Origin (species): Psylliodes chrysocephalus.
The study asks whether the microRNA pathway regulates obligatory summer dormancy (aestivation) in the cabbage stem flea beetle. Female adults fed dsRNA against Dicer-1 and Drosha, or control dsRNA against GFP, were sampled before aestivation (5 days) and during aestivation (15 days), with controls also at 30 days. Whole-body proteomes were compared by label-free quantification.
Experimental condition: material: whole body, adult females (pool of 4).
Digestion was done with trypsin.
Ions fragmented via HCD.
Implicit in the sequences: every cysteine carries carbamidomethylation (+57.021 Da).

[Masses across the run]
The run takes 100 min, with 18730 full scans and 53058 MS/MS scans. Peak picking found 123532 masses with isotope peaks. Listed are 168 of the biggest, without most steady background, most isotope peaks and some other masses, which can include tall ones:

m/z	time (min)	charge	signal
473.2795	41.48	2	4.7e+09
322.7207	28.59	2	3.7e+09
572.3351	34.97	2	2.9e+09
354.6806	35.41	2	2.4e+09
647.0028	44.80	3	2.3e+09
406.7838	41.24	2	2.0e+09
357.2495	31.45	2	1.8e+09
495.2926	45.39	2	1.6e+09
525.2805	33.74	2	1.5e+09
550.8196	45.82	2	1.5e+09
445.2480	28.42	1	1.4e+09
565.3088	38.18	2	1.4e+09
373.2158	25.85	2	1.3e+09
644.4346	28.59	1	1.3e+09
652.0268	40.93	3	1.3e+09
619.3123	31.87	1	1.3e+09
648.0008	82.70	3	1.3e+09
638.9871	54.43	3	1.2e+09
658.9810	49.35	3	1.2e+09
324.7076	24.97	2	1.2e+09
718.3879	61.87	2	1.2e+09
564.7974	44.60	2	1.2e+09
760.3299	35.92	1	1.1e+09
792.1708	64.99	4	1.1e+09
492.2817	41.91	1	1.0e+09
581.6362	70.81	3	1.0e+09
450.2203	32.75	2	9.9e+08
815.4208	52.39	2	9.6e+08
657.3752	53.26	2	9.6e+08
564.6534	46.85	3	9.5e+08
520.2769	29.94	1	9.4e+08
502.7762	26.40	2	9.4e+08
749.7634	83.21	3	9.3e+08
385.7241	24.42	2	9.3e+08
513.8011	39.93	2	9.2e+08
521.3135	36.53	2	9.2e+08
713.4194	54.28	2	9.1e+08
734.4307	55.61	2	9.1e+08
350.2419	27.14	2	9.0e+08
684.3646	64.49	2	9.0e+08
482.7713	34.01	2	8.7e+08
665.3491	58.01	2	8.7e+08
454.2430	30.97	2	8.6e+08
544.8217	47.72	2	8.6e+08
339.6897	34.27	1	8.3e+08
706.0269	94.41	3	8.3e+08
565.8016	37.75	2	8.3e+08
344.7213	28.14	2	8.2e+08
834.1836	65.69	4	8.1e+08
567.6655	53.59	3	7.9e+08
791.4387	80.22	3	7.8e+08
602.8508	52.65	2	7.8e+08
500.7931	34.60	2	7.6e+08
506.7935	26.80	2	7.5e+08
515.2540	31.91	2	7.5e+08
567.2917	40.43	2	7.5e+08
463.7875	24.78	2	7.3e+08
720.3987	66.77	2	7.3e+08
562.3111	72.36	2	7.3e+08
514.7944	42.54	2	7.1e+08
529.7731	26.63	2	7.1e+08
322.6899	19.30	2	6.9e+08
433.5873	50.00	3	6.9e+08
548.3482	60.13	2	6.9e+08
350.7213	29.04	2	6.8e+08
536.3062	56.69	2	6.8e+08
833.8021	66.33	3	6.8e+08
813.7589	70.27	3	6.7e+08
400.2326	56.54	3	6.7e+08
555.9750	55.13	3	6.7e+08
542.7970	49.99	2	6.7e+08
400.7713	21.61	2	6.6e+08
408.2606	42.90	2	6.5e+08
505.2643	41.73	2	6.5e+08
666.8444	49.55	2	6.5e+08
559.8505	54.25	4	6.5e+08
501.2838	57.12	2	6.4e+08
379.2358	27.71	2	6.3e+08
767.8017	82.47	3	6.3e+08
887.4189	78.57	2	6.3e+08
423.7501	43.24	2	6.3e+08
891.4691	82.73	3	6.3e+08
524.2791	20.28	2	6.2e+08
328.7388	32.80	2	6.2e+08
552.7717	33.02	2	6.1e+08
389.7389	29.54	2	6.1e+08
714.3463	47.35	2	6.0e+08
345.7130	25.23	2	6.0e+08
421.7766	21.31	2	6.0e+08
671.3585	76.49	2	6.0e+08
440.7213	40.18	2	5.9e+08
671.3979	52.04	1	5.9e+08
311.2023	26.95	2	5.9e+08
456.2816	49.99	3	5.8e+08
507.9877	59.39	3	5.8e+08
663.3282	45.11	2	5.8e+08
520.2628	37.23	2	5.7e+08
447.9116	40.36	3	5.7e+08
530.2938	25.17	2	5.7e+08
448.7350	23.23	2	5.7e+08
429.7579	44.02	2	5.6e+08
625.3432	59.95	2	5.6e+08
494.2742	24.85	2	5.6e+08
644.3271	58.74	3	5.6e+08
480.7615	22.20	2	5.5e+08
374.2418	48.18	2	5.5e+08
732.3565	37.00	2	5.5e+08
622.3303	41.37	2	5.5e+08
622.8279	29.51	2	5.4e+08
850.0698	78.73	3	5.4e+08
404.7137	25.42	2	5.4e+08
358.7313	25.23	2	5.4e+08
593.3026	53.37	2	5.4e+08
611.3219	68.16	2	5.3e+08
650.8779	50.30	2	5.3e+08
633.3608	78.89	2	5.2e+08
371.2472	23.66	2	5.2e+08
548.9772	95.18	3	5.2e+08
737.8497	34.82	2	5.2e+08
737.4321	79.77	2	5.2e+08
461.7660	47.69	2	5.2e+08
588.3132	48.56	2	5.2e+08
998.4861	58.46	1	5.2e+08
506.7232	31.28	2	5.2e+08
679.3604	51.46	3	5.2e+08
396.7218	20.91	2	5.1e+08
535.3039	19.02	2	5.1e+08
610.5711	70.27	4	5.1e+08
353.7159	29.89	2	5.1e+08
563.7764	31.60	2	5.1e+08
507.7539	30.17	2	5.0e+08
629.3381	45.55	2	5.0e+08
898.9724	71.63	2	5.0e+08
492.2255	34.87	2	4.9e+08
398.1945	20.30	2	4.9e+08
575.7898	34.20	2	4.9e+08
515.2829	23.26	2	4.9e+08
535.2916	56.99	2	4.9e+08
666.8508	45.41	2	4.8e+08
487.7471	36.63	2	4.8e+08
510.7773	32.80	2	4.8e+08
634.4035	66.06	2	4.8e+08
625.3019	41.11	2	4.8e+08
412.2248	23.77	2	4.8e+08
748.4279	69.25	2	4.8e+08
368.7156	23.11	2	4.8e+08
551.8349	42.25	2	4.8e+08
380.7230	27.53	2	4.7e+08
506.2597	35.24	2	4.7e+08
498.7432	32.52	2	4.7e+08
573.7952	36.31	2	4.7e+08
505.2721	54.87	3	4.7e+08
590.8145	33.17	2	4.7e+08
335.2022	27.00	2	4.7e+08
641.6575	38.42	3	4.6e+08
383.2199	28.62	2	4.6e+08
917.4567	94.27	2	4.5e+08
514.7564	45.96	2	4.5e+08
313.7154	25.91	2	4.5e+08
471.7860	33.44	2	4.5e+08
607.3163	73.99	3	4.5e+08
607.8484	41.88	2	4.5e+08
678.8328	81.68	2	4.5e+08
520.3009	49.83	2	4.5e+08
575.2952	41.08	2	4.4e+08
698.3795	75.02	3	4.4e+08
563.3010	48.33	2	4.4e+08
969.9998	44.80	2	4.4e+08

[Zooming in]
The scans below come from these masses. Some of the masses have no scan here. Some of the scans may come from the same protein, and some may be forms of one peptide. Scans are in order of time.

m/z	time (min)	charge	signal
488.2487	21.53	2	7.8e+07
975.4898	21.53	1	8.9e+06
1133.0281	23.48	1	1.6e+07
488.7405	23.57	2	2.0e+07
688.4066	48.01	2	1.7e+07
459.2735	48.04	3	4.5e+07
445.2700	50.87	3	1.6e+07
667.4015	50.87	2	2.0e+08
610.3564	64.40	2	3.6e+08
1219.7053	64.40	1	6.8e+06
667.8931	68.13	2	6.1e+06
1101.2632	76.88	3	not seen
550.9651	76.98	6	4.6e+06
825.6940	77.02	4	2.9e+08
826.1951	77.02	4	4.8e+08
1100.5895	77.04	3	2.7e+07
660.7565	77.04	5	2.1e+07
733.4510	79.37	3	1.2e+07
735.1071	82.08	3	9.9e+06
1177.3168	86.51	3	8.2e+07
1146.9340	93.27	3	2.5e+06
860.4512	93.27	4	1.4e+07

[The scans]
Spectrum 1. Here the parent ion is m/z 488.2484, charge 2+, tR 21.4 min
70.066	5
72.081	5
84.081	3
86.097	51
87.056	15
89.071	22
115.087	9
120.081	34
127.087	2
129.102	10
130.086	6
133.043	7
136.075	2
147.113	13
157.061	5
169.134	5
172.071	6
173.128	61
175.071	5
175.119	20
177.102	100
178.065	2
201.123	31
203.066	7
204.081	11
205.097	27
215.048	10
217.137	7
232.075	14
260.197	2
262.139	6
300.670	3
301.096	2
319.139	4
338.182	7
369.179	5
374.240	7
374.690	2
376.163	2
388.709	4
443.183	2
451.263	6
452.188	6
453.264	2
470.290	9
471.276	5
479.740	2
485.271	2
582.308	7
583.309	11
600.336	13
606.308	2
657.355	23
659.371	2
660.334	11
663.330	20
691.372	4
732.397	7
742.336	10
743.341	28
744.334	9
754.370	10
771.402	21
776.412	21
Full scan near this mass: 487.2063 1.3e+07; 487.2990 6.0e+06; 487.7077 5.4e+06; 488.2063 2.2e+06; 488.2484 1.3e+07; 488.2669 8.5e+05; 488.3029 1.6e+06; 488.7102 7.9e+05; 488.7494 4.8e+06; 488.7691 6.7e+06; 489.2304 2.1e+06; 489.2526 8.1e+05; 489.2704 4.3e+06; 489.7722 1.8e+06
Sequence: GFNGPENLK 0.99
Source protein: Malate dehydrogenase, mitochondrial (PSYICH_LOCUS1346, A0A9P0CJV0)
Matched peaks: 70.066 -> imm. P, 84.081 -> imm. K-NH3, 86.097 -> imm. L/I, 87.056 -> imm. N, 120.081 -> imm. F, 129.102 -> y1-H2O, 130.086 -> y1-NH3, 147.113 -> y1, 172.071 -> int. NG, 177.102 -> a2, 205.097 -> b2, 260.197 -> y2, 300.670 -> y5++, 319.139 -> b3, 374.240 -> y3, 376.163 -> b4, 479.740 -> parent-NH3++, 485.271 -> y4-H2O, 583.309 -> y5-NH3, 600.336 -> y5, 657.355 -> y6, 754.370 -> y7-NH3, 771.402 -> y7

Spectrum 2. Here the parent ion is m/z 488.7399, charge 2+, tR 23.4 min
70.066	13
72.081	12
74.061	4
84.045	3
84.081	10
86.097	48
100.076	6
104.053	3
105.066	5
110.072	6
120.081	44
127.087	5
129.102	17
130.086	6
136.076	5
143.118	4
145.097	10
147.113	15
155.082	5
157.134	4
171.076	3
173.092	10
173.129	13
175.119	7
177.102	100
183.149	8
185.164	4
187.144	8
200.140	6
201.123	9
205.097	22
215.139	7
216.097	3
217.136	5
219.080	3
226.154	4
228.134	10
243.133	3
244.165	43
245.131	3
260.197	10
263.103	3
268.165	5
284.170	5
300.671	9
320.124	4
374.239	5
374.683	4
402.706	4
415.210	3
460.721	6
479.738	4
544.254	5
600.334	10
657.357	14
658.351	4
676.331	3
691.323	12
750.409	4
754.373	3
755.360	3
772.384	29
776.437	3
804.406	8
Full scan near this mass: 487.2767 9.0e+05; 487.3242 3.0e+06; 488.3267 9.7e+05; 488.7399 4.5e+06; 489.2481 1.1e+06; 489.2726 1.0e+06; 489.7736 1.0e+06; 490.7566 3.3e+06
Relative to scan 1, the neutral mass is about 0.98 Da heavier. Recurring here: that scan's b2, y1, y2, y3, y5, y5++ and y6. Moved by the same mass: scan 1's b3 to 320.124, y7 to 772.384.
Sequence: GFN[Deamidated]GPENLK 0.99
Source protein: Malate dehydrogenase, mitochondrial (PSYICH_LOCUS1346, A0A9P0CJV0)
Matched peaks: 70.066 -> imm. P, 84.045 -> imm. E-H2O, 84.081 -> imm. K-NH3, 86.097 -> imm. L/I, 120.081 -> imm. F, 127.087 -> int. GP-CO, 129.102 -> y1-H2O, 130.086 -> y1-NH3, 147.113 -> y1, 155.082 -> int. GP, 177.102 -> a2, 200.140 -> int. NL-CO, 205.097 -> b2, 228.134 -> int. NL, 260.197 -> y2, 263.103 -> int. FN[Deamidated], 300.671 -> y5++, 320.124 -> b3, 374.239 -> y3, 479.738 -> parent-H2O++, 600.334 -> y5, 657.357 -> y6, 754.373 -> y7-H2O, 755.360 -> y7-NH3, 772.384 -> y7

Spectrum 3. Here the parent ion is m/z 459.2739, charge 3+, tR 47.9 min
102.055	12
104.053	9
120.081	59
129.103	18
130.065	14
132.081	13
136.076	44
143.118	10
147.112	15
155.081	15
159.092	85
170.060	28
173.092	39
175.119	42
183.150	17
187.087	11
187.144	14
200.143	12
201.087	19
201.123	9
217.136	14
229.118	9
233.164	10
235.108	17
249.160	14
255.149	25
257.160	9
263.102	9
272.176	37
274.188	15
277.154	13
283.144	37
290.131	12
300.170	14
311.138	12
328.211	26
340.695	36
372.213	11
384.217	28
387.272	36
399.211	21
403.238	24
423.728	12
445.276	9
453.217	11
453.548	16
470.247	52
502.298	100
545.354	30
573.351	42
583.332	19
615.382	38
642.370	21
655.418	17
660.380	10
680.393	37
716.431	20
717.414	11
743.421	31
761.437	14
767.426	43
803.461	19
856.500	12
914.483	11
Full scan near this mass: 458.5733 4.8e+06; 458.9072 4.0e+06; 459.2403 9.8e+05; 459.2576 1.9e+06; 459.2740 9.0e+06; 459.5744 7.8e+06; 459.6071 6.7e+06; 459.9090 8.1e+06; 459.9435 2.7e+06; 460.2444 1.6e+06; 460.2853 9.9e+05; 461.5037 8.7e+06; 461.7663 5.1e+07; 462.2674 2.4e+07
Sequence: RVFGISTLDIVR 0.99
Source protein: Malate dehydrogenase, mitochondrial (PSYICH_LOCUS1346, A0A9P0CJV0)
Matched peaks: 120.081 -> b2-NH3++, 175.119 -> y1, 257.160 -> y2-NH3, 274.188 -> y2, 372.213 -> b7-H2O++, 387.272 -> y3, 502.298 -> y4, 545.354 -> a5, 573.351 -> b5, 615.382 -> y5, 642.370 -> b6-H2O, 660.380 -> b6, 716.431 -> y6, 743.421 -> b7-H2O, 761.437 -> b7, 803.461 -> y7, 856.500 -> b8-H2O

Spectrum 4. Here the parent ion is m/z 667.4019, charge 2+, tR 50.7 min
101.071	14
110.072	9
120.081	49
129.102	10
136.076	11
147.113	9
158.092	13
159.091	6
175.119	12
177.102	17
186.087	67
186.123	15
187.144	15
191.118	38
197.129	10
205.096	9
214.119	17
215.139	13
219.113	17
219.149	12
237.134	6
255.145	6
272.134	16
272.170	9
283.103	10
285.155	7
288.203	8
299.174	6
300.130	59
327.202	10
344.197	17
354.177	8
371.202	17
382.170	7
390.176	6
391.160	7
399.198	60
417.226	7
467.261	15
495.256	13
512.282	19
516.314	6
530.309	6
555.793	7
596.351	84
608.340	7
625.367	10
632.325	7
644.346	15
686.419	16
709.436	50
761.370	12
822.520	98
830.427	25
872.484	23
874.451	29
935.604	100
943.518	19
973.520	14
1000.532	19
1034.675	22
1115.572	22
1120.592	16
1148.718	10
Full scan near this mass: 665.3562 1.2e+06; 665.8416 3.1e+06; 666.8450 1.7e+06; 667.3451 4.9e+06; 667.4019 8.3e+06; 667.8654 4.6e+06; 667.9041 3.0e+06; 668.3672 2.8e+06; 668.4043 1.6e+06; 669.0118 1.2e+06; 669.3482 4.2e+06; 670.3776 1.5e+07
Sequence: NANVIIIPAGVPR 0.99
Source protein: Malate dehydrogenase, mitochondrial (PSYICH_LOCUS1346, A0A9P0CJV0)
Matched peaks: 158.092 -> a2, 175.119 -> y1, 186.087 -> b2, 186.123 -> int. NV-CO, 197.129 -> int. VP, 214.119 -> int. NV, 255.145 -> y2-NH3, 272.134 -> a3, 272.170 -> y2, 283.103 -> b3-NH3, 285.155 -> int. ANV, 300.130 -> b3, 327.202 -> int. NVI, 371.202 -> a4, 382.170 -> b4-NH3, 399.198 -> b4, 495.256 -> b5-NH3, 512.282 -> b5, 596.351 -> y6, 608.340 -> b6-NH3, 625.367 -> b6, 709.436 -> y7, 822.520 -> y8, 935.604 -> y9, 1034.675 -> y10, 1148.718 -> y11

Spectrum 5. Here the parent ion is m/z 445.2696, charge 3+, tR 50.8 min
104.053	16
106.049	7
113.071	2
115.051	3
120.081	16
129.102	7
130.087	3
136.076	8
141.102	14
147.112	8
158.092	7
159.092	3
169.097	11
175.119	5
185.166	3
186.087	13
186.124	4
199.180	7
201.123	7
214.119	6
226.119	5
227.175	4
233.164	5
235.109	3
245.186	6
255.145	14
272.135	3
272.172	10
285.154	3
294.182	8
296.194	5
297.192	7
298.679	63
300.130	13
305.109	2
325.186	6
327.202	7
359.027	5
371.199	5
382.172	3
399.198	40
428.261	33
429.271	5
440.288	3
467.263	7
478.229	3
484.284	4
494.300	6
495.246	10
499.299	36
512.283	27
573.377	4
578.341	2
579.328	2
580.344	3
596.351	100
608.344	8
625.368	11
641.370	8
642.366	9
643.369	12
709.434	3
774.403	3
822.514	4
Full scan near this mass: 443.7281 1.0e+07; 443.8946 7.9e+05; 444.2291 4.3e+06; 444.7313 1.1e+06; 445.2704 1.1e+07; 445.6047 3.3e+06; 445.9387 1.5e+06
The same neutral mass as scan 4, in a different charge state and at about the same time. The peaks in common include that scan's b4, b5, b6, y1, y2, y6, y7 and y8.
Sequence: NANVIIIPAGVPR 0.99
Source protein: Malate dehydrogenase, mitochondrial (PSYICH_LOCUS1346, A0A9P0CJV0)
Matched peaks: 141.102 -> int. PA-CO, 158.092 -> a2, 169.097 -> int. PA, 175.119 -> y1, 186.087 -> b2, 186.124 -> y3++, 199.180 -> int. II-CO, 214.119 -> int. NV, 226.119 -> int. PAG, 227.175 -> int. II, 255.145 -> y2-NH3, 272.135 -> a3, 272.172 -> y2, 285.154 -> int. ANV, 298.679 -> y6++, 300.130 -> b3, 325.186 -> int. PAGV, 327.202 -> int. NVI, 382.172 -> b4-NH3, 399.198 -> b4, 428.261 -> y4, 440.288 -> int. NVII, 484.284 -> a5, 499.299 -> y5, 512.283 -> b5, 579.328 -> y6-NH3, 596.351 -> y6, 608.344 -> b6-NH3, 625.368 -> b6, 709.434 -> y7, 822.514 -> y8

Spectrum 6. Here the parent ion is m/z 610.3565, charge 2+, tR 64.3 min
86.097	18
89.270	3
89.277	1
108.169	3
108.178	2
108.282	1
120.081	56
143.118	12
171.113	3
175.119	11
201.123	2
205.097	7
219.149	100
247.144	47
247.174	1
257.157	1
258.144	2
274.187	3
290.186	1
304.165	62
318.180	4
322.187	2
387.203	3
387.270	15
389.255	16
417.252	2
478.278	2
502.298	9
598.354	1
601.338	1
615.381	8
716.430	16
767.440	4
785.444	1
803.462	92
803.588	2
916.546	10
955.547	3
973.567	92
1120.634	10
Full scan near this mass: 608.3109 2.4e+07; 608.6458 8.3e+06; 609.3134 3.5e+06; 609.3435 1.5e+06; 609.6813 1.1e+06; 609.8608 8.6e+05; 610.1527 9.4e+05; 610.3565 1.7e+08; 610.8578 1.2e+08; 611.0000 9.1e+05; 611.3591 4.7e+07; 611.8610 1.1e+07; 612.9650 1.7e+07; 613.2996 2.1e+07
Against scan 3, the neutral mass is about 156.10 Da lighter. Shared peaks include that scan's y1, y2, y3, y4, y5, y6 and y7. Shifted by that mass: that scan's b5 to 417.252 (b4 here).
Sequence: VFGISTLDIVR 0.99
Source protein: Malate dehydrogenase, mitochondrial (PSYICH_LOCUS1346, A0A9P0CJV0)
Matched peaks: 86.097 -> imm. L/I, 120.081 -> imm. F, 143.118 -> int. GI-CO, 171.113 -> int. GI, 175.119 -> y1, 201.123 -> int. IS, 205.097 -> int. FG, 219.149 -> a2, 247.144 -> b2, 257.157 -> y2-NH3, 258.144 -> int. GIS, 274.187 -> y2, 304.165 -> b3, 318.180 -> int. FGI, 387.270 -> y3, 389.255 -> a4, 417.252 -> b4, 478.278 -> y9-H2O++, 502.298 -> y4, 598.354 -> y5-NH3, 615.381 -> y5, 716.430 -> y6, 785.444 -> y7-H2O, 803.462 -> y7, 916.546 -> y8, 973.567 -> y9, 1120.634 -> y10

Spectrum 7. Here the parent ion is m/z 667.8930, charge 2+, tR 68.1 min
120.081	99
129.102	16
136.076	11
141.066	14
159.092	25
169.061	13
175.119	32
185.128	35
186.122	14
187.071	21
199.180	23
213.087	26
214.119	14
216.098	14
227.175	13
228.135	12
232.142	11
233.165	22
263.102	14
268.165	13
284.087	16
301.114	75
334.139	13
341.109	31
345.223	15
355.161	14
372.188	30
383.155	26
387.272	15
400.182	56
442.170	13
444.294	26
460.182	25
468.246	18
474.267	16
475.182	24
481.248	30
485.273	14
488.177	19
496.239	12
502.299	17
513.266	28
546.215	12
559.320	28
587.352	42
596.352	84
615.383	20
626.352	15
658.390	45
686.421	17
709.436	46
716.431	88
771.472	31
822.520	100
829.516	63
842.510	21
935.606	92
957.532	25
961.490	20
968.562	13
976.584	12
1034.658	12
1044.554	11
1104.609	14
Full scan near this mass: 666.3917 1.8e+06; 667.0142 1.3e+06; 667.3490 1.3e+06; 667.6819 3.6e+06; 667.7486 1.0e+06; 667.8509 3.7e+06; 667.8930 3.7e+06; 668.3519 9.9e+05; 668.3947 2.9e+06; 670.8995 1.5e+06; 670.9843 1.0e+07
Compared with scan 4, this peptide measures about 0.98 Da heavier. The peaks in common include scan 4's y1, y6, y7, y8 and y9. Shifted by that mass: that scan's b2 to 187.071, b3 to 301.114, b4 to 400.182, b5 to 513.266, b6 to 626.352.
Sequence: N[Deamidated]ANVIIIPAGVPR 0.85; alternatively NAN[Deamidated]VIIIPAGVPR 0.05
Localization is not certain.
Source protein: Malate dehydrogenase, mitochondrial (PSYICH_LOCUS1346, A0A9P0CJV0)
Matched peaks, assuming the first: 169.061 -> b2-H2O, 175.119 -> y1, 187.071 -> b2, 228.135 -> int. AGV, 284.087 -> b3-NH3, 301.114 -> b3, 372.188 -> a4, 383.155 -> b4-NH3, 400.182 -> b4, 485.273 -> a5, 496.239 -> b5-NH3, 513.266 -> b5, 596.352 -> y6, 626.352 -> b6, 709.436 -> y7, 822.520 -> y8, 935.606 -> y9

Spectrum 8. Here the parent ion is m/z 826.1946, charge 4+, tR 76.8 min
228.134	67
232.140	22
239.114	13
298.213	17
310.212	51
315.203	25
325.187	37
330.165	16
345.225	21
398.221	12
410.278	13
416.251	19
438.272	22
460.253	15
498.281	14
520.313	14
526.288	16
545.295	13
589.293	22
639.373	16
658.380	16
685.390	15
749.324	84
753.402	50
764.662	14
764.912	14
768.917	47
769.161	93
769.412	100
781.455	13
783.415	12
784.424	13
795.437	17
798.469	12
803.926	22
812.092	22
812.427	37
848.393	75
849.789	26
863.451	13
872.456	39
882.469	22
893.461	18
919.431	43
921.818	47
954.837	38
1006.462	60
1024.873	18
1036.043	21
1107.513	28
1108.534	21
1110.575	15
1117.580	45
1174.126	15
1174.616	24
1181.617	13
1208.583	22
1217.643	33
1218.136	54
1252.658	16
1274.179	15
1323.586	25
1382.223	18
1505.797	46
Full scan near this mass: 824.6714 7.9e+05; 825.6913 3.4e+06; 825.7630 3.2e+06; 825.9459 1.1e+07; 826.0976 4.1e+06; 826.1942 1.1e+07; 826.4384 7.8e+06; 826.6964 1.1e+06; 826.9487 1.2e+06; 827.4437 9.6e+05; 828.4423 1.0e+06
Sequence: INPLVSELSLYDLVHTPGVAADLSHIETPAK as its M+2 isotope 0.99
Source protein: Malate dehydrogenase, mitochondrial (PSYICH_LOCUS1346, A0A9P0CJV0)
Matched peaks: 228.134 -> b2, 239.114 -> int. HT, 310.212 -> int. PLV, 315.203 -> y3, 325.187 -> b3, 330.165 -> int. SEL, 398.221 -> y7++, 410.278 -> a4, 416.251 -> y4, 438.272 -> b4, 498.281 -> y9++, 520.313 -> b5-NH3, 526.288 -> int. PLVSE, 545.295 -> y5, 639.373 -> int. PLVSEL, 658.380 -> y6, 768.917 -> y29++++, 769.161 -> y29++++ iso1, 769.412 -> y29++++ iso2, 795.437 -> y7, 803.926 -> y16++, 812.092 -> y23+++, 812.427 -> y23+++ iso1, 849.789 -> y24+++, 863.451 -> y17-H2O++, 872.456 -> y17++, 882.469 -> y8, 921.818 -> y26+++, 954.837 -> y27+++, 1024.873 -> y29+++, 1036.043 -> y20++, 1110.575 -> y10, 1117.580 -> y21++, 1174.126 -> y22++, 1181.617 -> y11, 1217.643 -> y23++, 1218.136 -> y23++ iso1, 1252.658 -> y12, 1274.179 -> y24++, 1382.223 -> y26++, 1505.797 -> y15

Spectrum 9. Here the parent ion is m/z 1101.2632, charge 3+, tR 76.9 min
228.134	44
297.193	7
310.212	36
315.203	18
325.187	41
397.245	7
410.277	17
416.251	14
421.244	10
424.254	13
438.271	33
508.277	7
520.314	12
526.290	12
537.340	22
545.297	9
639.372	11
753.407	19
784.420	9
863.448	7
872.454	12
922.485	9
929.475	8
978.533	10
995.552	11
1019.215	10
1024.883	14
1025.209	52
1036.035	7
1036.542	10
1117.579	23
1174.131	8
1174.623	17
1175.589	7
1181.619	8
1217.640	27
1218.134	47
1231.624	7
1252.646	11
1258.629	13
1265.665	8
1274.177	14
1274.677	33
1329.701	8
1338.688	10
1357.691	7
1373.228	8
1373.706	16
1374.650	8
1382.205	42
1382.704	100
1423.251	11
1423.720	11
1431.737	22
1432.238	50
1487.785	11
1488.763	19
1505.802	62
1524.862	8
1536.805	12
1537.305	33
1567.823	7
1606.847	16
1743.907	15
Sequence: INPLVSELSLYDLVHTPGVAADLSHIETPAK as its M+2 isotope 0.99
Source protein: Malate dehydrogenase, mitochondrial (PSYICH_LOCUS1346, A0A9P0CJV0)
Matched peaks: 228.134 -> b2, 297.193 -> a3, 310.212 -> int. PLV, 315.203 -> y3, 325.187 -> b3, 397.245 -> int. PLVS, 410.277 -> a4, 416.251 -> y4, 421.244 -> b4-NH3, 424.254 -> int. NPLV, 438.271 -> b4, 520.314 -> b5-NH3, 526.290 -> int. PLVSE, 537.340 -> b5, 545.297 -> y5, 639.372 -> int. PLVSEL, 753.407 -> b7, 863.448 -> y17-H2O++, 872.454 -> y17++, 978.533 -> y19++, 995.552 -> y9, 1024.883 -> y29+++, 1025.209 -> y29+++ iso1, 1036.035 -> y20++, 1036.542 -> y20++ iso1, 1117.579 -> y21++, 1174.131 -> y22++, 1174.623 -> y22++ iso1, 1181.619 -> y11, 1217.640 -> y23++, 1218.134 -> y23++ iso1, 1252.646 -> y12, 1265.665 -> y24-NH3++, 1274.177 -> y24++, 1274.677 -> y24++ iso1, 1329.701 -> y25-H2O++, 1338.688 -> y25++, 1373.706 -> y26-NH3++, 1382.205 -> y26++, 1382.704 -> y26++ iso1, 1423.251 -> y27-NH3++, 1431.737 -> y27++, 1432.238 -> y27++ iso1, 1487.785 -> y15-H2O, 1488.763 -> y15-NH3, 1505.802 -> y15, 1536.805 -> y29++, 1537.305 -> y29++ iso1, 1606.847 -> y16, 1743.907 -> y17

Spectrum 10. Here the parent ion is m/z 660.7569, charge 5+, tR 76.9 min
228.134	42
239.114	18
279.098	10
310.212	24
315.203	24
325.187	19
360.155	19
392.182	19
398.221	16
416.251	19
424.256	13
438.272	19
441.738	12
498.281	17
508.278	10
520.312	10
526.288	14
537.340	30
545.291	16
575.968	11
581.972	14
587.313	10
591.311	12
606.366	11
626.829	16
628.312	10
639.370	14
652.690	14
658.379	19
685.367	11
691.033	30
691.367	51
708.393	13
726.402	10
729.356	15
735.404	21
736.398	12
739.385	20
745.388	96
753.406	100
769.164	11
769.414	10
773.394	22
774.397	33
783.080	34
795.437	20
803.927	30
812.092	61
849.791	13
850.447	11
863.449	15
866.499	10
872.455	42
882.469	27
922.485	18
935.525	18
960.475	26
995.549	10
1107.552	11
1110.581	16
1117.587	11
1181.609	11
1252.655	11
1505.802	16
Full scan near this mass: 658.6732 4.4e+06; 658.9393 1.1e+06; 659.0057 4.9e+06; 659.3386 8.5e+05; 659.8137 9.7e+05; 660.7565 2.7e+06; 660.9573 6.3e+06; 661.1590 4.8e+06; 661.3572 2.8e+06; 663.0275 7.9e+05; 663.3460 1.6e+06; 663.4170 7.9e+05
Sequence: INPLVSELSLYDLVHTPGVAADLSHIETPAK 0.99
Source protein: Malate dehydrogenase, mitochondrial (PSYICH_LOCUS1346, A0A9P0CJV0)
Matched peaks: 228.134 -> b2, 239.114 -> int. HT, 279.098 -> int. YD, 310.212 -> int. PLV, 315.203 -> y3, 325.187 -> b3, 392.182 -> int. LYD, 398.221 -> y7++, 416.251 -> y4, 424.256 -> int. NPLV, 438.272 -> b4, 441.738 -> y8++, 498.281 -> y9++, 520.312 -> b5-NH3, 526.288 -> int. PLVSE, 537.340 -> b5, 545.291 -> y5, 581.972 -> y17+++, 591.311 -> y11++, 606.366 -> b6-H2O, 626.829 -> y12++, 639.370 -> int. PLVSEL, 652.690 -> y19+++, 658.379 -> y6, 691.033 -> y20+++, 691.367 -> y20+++ iso1, 735.404 -> b7-H2O, 745.388 -> y21+++, 783.080 -> y22+++, 795.437 -> y7, 803.927 -> y16++, 812.092 -> y23+++, 849.791 -> y24+++, 863.449 -> y17-H2O++, 866.499 -> b8, 872.455 -> y17++, 882.469 -> y8, 935.525 -> b9-H2O, 995.549 -> y9, 1110.581 -> y10, 1117.587 -> y21++, 1181.609 -> y11, 1252.655 -> y12, 1505.802 -> y15

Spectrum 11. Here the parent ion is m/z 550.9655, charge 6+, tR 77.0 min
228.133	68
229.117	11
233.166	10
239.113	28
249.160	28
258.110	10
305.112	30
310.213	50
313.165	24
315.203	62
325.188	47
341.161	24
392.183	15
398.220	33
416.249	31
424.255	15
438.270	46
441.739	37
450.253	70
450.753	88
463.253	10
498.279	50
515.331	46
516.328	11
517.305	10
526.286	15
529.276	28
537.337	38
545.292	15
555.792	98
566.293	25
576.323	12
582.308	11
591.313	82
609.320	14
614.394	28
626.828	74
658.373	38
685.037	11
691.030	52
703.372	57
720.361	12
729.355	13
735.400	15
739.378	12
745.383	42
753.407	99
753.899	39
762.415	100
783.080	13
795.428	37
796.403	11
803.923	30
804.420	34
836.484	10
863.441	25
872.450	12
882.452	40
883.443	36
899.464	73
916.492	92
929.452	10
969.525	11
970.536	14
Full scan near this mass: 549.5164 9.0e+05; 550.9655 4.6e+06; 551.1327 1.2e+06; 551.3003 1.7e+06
Sequence: INPLVSELSLYDLVHTPGVAADLSHIETPAK as its M+1 isotope 0.99
Source protein: Malate dehydrogenase, mitochondrial (PSYICH_LOCUS1346, A0A9P0CJV0)
Matched peaks: 228.133 -> b2, 229.117 -> int. DL, 239.113 -> int. HT, 258.110 -> int. AAD, 310.213 -> int. PLV, 315.203 -> y3, 325.188 -> b3, 392.183 -> int. LYD, 398.220 -> y7++, 416.249 -> y4, 424.255 -> int. NPLV, 438.270 -> b4, 441.739 -> y8++, 498.279 -> y9++, 526.286 -> int. PLVSE, 537.337 -> b5, 545.292 -> y5, 555.792 -> y10++, 582.308 -> y11-H2O++, 591.313 -> y11++, 626.828 -> y12++, 658.373 -> y6, 691.030 -> y20+++, 735.400 -> b7-H2O, 745.383 -> y21+++, 753.407 -> b7, 783.080 -> y22+++, 795.428 -> y7, 803.923 -> y16++, 804.420 -> y16++ iso1, 863.441 -> y17-H2O++, 872.450 -> y17++, 969.525 -> y19-H2O++

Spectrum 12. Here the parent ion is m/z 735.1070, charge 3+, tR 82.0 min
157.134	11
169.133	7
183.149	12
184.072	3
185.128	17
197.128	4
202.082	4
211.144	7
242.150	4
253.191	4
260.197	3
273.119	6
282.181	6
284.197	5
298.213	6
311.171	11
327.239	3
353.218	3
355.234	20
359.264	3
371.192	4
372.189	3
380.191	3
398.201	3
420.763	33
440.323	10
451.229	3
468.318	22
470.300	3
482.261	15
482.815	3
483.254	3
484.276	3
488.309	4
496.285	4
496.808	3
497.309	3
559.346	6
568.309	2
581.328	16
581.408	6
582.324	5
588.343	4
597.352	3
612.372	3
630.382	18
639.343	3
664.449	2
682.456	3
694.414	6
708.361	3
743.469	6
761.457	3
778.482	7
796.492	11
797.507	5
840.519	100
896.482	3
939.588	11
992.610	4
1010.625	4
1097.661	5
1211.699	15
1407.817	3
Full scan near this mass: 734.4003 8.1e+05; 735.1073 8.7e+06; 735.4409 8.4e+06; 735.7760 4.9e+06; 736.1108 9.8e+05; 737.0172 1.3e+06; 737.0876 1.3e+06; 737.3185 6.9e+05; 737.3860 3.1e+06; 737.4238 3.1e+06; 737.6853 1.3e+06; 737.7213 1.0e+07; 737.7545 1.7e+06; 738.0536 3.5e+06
Sequence: ALIGIITNPVNSAVPIAAEVLK 0.99
Source protein: Malate dehydrogenase, mitochondrial (PSYICH_LOCUS1346, A0A9P0CJV0)
Matched peaks: 157.134 -> a2, 169.133 -> int. PV-CO, 183.149 -> int. PI-CO, 184.072 -> int. NS-H2O, 185.128 -> b2, 197.128 -> int. PV, 202.082 -> int. NS, 211.144 -> int. PI, 260.197 -> y2, 273.119 -> int. NSA, 282.181 -> int. PIA, 284.197 -> int. LIG, 298.213 -> b3, 311.171 -> int. NPV, 327.239 -> a4, 353.218 -> int. PIAA, 355.234 -> b4, 359.264 -> y3, 371.192 -> int. AAEV, 372.189 -> int. VNSA, 398.201 -> int. PVNS, 420.763 -> y8++, 440.323 -> a5, 468.318 -> b5, 470.300 -> y9++, 482.261 -> int. PIAAE, 488.309 -> y4, 496.808 -> y10-H2O++, 497.309 -> y10-H2O++ iso1, 559.346 -> y5, 568.309 -> int. PVNSAV, 581.328 -> int. PIAAEV, 581.408 -> b6, 597.352 -> y12-H2O++, 612.372 -> y6-H2O, 630.382 -> y6, 682.456 -> b7, 743.469 -> y7, 778.482 -> b8-H2O, 796.492 -> b8, 840.519 -> y8, 939.588 -> y9, 992.610 -> b10, 1010.625 -> y10, 1097.661 -> y11, 1211.699 -> y12, 1407.817 -> y14

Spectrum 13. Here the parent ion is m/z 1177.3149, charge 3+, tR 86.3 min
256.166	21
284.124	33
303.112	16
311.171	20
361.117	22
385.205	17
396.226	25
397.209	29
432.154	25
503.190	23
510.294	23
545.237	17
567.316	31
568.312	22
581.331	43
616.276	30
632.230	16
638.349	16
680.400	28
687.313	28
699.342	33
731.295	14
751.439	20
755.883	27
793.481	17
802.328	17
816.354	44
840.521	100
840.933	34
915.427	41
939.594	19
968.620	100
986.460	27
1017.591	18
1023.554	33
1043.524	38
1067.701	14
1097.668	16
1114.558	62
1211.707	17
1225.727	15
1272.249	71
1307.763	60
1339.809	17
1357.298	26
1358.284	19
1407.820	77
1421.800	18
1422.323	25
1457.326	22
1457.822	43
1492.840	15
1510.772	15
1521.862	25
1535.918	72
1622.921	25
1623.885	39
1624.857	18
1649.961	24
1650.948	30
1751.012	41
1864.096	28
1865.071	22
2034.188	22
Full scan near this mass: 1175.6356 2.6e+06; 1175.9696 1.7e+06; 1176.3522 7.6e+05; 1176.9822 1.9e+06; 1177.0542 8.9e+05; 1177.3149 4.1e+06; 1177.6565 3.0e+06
Sequence: ALAECAAEVAPDALIGIITNPVNSAVPIAAEVLKK as its M+1 isotope 0.90
Source protein: Malate dehydrogenase, mitochondrial (PSYICH_LOCUS1346, A0A9P0CJV0)
Matched peaks: 256.166 -> b3, 284.124 -> int. APD, 303.112 -> int. CAA, 311.171 -> int. NPV, 361.117 -> int. AEC, 385.205 -> b4, 397.209 -> int. EVAP, 432.154 -> int. AECA, 510.294 -> int. PDALI, 545.237 -> b5, 567.316 -> int. PDALIG, 568.312 -> int. PVNSAV, 581.331 -> int. PIAAEV, 616.276 -> b6, 687.313 -> b7, 816.354 -> b8, 915.427 -> b9, 968.620 -> y9, 986.460 -> b10, 1017.591 -> y20++, 1067.701 -> y10, 1272.249 -> y25++, 1307.763 -> y26++, 1339.809 -> y13, 1357.298 -> y27++, 1421.800 -> y28++, 1457.326 -> y29++, 1457.822 -> y29++ iso1, 1492.840 -> y30++, 1535.918 -> y15, 1649.961 -> y16, 1751.012 -> y17, 1864.096 -> y18, 2034.188 -> y20

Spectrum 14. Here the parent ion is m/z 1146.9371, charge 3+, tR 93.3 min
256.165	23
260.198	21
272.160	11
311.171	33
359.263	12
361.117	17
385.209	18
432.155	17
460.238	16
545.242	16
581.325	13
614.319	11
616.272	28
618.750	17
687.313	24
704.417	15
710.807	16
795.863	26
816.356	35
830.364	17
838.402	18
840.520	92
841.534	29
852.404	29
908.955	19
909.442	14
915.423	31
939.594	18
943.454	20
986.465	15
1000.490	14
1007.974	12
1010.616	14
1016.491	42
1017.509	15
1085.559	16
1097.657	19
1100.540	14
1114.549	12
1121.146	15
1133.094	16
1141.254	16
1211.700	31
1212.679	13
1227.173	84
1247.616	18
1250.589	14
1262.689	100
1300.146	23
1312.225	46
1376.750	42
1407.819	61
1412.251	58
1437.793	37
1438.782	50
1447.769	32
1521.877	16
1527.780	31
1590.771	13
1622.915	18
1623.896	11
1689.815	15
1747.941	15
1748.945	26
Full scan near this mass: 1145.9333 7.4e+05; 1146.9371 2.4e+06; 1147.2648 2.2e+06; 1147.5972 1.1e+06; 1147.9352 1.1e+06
Relative to scan 12, this peptide measures about 1235.49 Da heavier. The peaks in common include that scan's y2, y3, y8, y9, y10, y11, y12 and y14.
Sequence: ALAECAAEVAPDALIGIITNPVNSAVPIAAEVLK with a potassium ion in place of a proton (+37.956 Da); the site is not settled 0.90
Source protein: Malate dehydrogenase, mitochondrial (PSYICH_LOCUS1346, A0A9P0CJV0)
Matched peaks: 256.165 -> b3, 260.198 -> y2, 311.171 -> int. NPV, 359.263 -> y3, 361.117 -> int. AEC, 385.209 -> b4, 432.155 -> int. AECA, 545.242 -> b5, 616.272 -> b6, 687.313 -> b7, 704.417 -> y14++, 816.356 -> b8, 840.520 -> y8, 915.423 -> b9, 939.594 -> y9, 986.465 -> b10, 1010.616 -> y10, 1085.559 -> y32+++, 1097.657 -> y11, 1141.254 -> parent-NH3+++, 1211.700 -> y12, 1227.173 -> y24++, 1262.689 -> y25++, 1312.225 -> y26++, 1376.750 -> y27++, 1407.819 -> y14, 1412.251 -> y28++, 1438.782 -> y29-H2O++, 1447.769 -> y29++, 1521.877 -> y15, 1527.780 -> y30++, 1622.915 -> y16

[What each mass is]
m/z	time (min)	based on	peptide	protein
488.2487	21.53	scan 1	GFNGPENLK	Malate dehydrogenase, mitochondrial (A0A9P0CJV0)
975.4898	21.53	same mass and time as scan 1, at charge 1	GFNGPENLK	Malate dehydrogenase, mitochondrial (A0A9P0CJV0)
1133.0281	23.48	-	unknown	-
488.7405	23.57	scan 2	GFN[Deamidated]GPENLK	Malate dehydrogenase, mitochondrial (A0A9P0CJV0)
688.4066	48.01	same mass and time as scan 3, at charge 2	RVFGISTLDIVR	Malate dehydrogenase, mitochondrial (A0A9P0CJV0)
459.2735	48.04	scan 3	RVFGISTLDIVR	Malate dehydrogenase, mitochondrial (A0A9P0CJV0)
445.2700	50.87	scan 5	NANVIIIPAGVPR	Malate dehydrogenase, mitochondrial (A0A9P0CJV0)
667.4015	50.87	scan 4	NANVIIIPAGVPR	Malate dehydrogenase, mitochondrial (A0A9P0CJV0)
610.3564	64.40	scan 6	VFGISTLDIVR	Malate dehydrogenase, mitochondrial (A0A9P0CJV0)
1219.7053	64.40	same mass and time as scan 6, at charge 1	VFGISTLDIVR	Malate dehydrogenase, mitochondrial (A0A9P0CJV0)
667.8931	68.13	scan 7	N[Deamidated]ANVIIIPAGVPR (site uncertain)	Malate dehydrogenase, mitochondrial (A0A9P0CJV0)
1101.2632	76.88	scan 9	INPLVSELSLYDLVHTPGVAADLSHIETPAK as its M+2 isotope	Malate dehydrogenase, mitochondrial (A0A9P0CJV0)
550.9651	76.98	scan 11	INPLVSELSLYDLVHTPGVAADLSHIETPAK as its M+1 isotope	Malate dehydrogenase, mitochondrial (A0A9P0CJV0)
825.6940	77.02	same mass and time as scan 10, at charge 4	INPLVSELSLYDLVHTPGVAADLSHIETPAK	Malate dehydrogenase, mitochondrial (A0A9P0CJV0)
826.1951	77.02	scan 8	INPLVSELSLYDLVHTPGVAADLSHIETPAK as its M+2 isotope	Malate dehydrogenase, mitochondrial (A0A9P0CJV0)
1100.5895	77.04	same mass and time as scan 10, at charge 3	INPLVSELSLYDLVHTPGVAADLSHIETPAK	Malate dehydrogenase, mitochondrial (A0A9P0CJV0)
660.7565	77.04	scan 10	INPLVSELSLYDLVHTPGVAADLSHIETPAK	Malate dehydrogenase, mitochondrial (A0A9P0CJV0)
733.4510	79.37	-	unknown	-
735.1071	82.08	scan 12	ALIGIITNPVNSAVPIAAEVLK	Malate dehydrogenase, mitochondrial (A0A9P0CJV0)
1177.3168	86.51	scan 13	ALAECAAEVAPDALIGIITNPVNSAVPIAAEVLKK as its M+1 isotope	Malate dehydrogenase, mitochondrial (A0A9P0CJV0)
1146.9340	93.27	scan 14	ALAECAAEVAPDALIGIITNPVNSAVPIAAEVLK with a potassium ion in place of a proton (+37.956 Da); the site is not settled	Malate dehydrogenase, mitochondrial (A0A9P0CJV0)
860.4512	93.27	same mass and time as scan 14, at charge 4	ALAECAAEVAPDALIGIITNPVNSAVPIAAEVLK plus a potassium ion in place of a proton (+37.956 Da), site not determined	Malate dehydrogenase, mitochondrial (A0A9P0CJV0)

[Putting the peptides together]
- Scans 1, 2, 3, 4, 5, 6, 7, 8, 9, 10, 11, 12, 13 and 14: 8 peptides of Malate dehydrogenase, mitochondrial (PSYICH_LOCUS1346, A0A9P0CJV0). These scans cover residues 45-75, 78-86, 91-103, 122-156 and 164-175 of its 335 residues.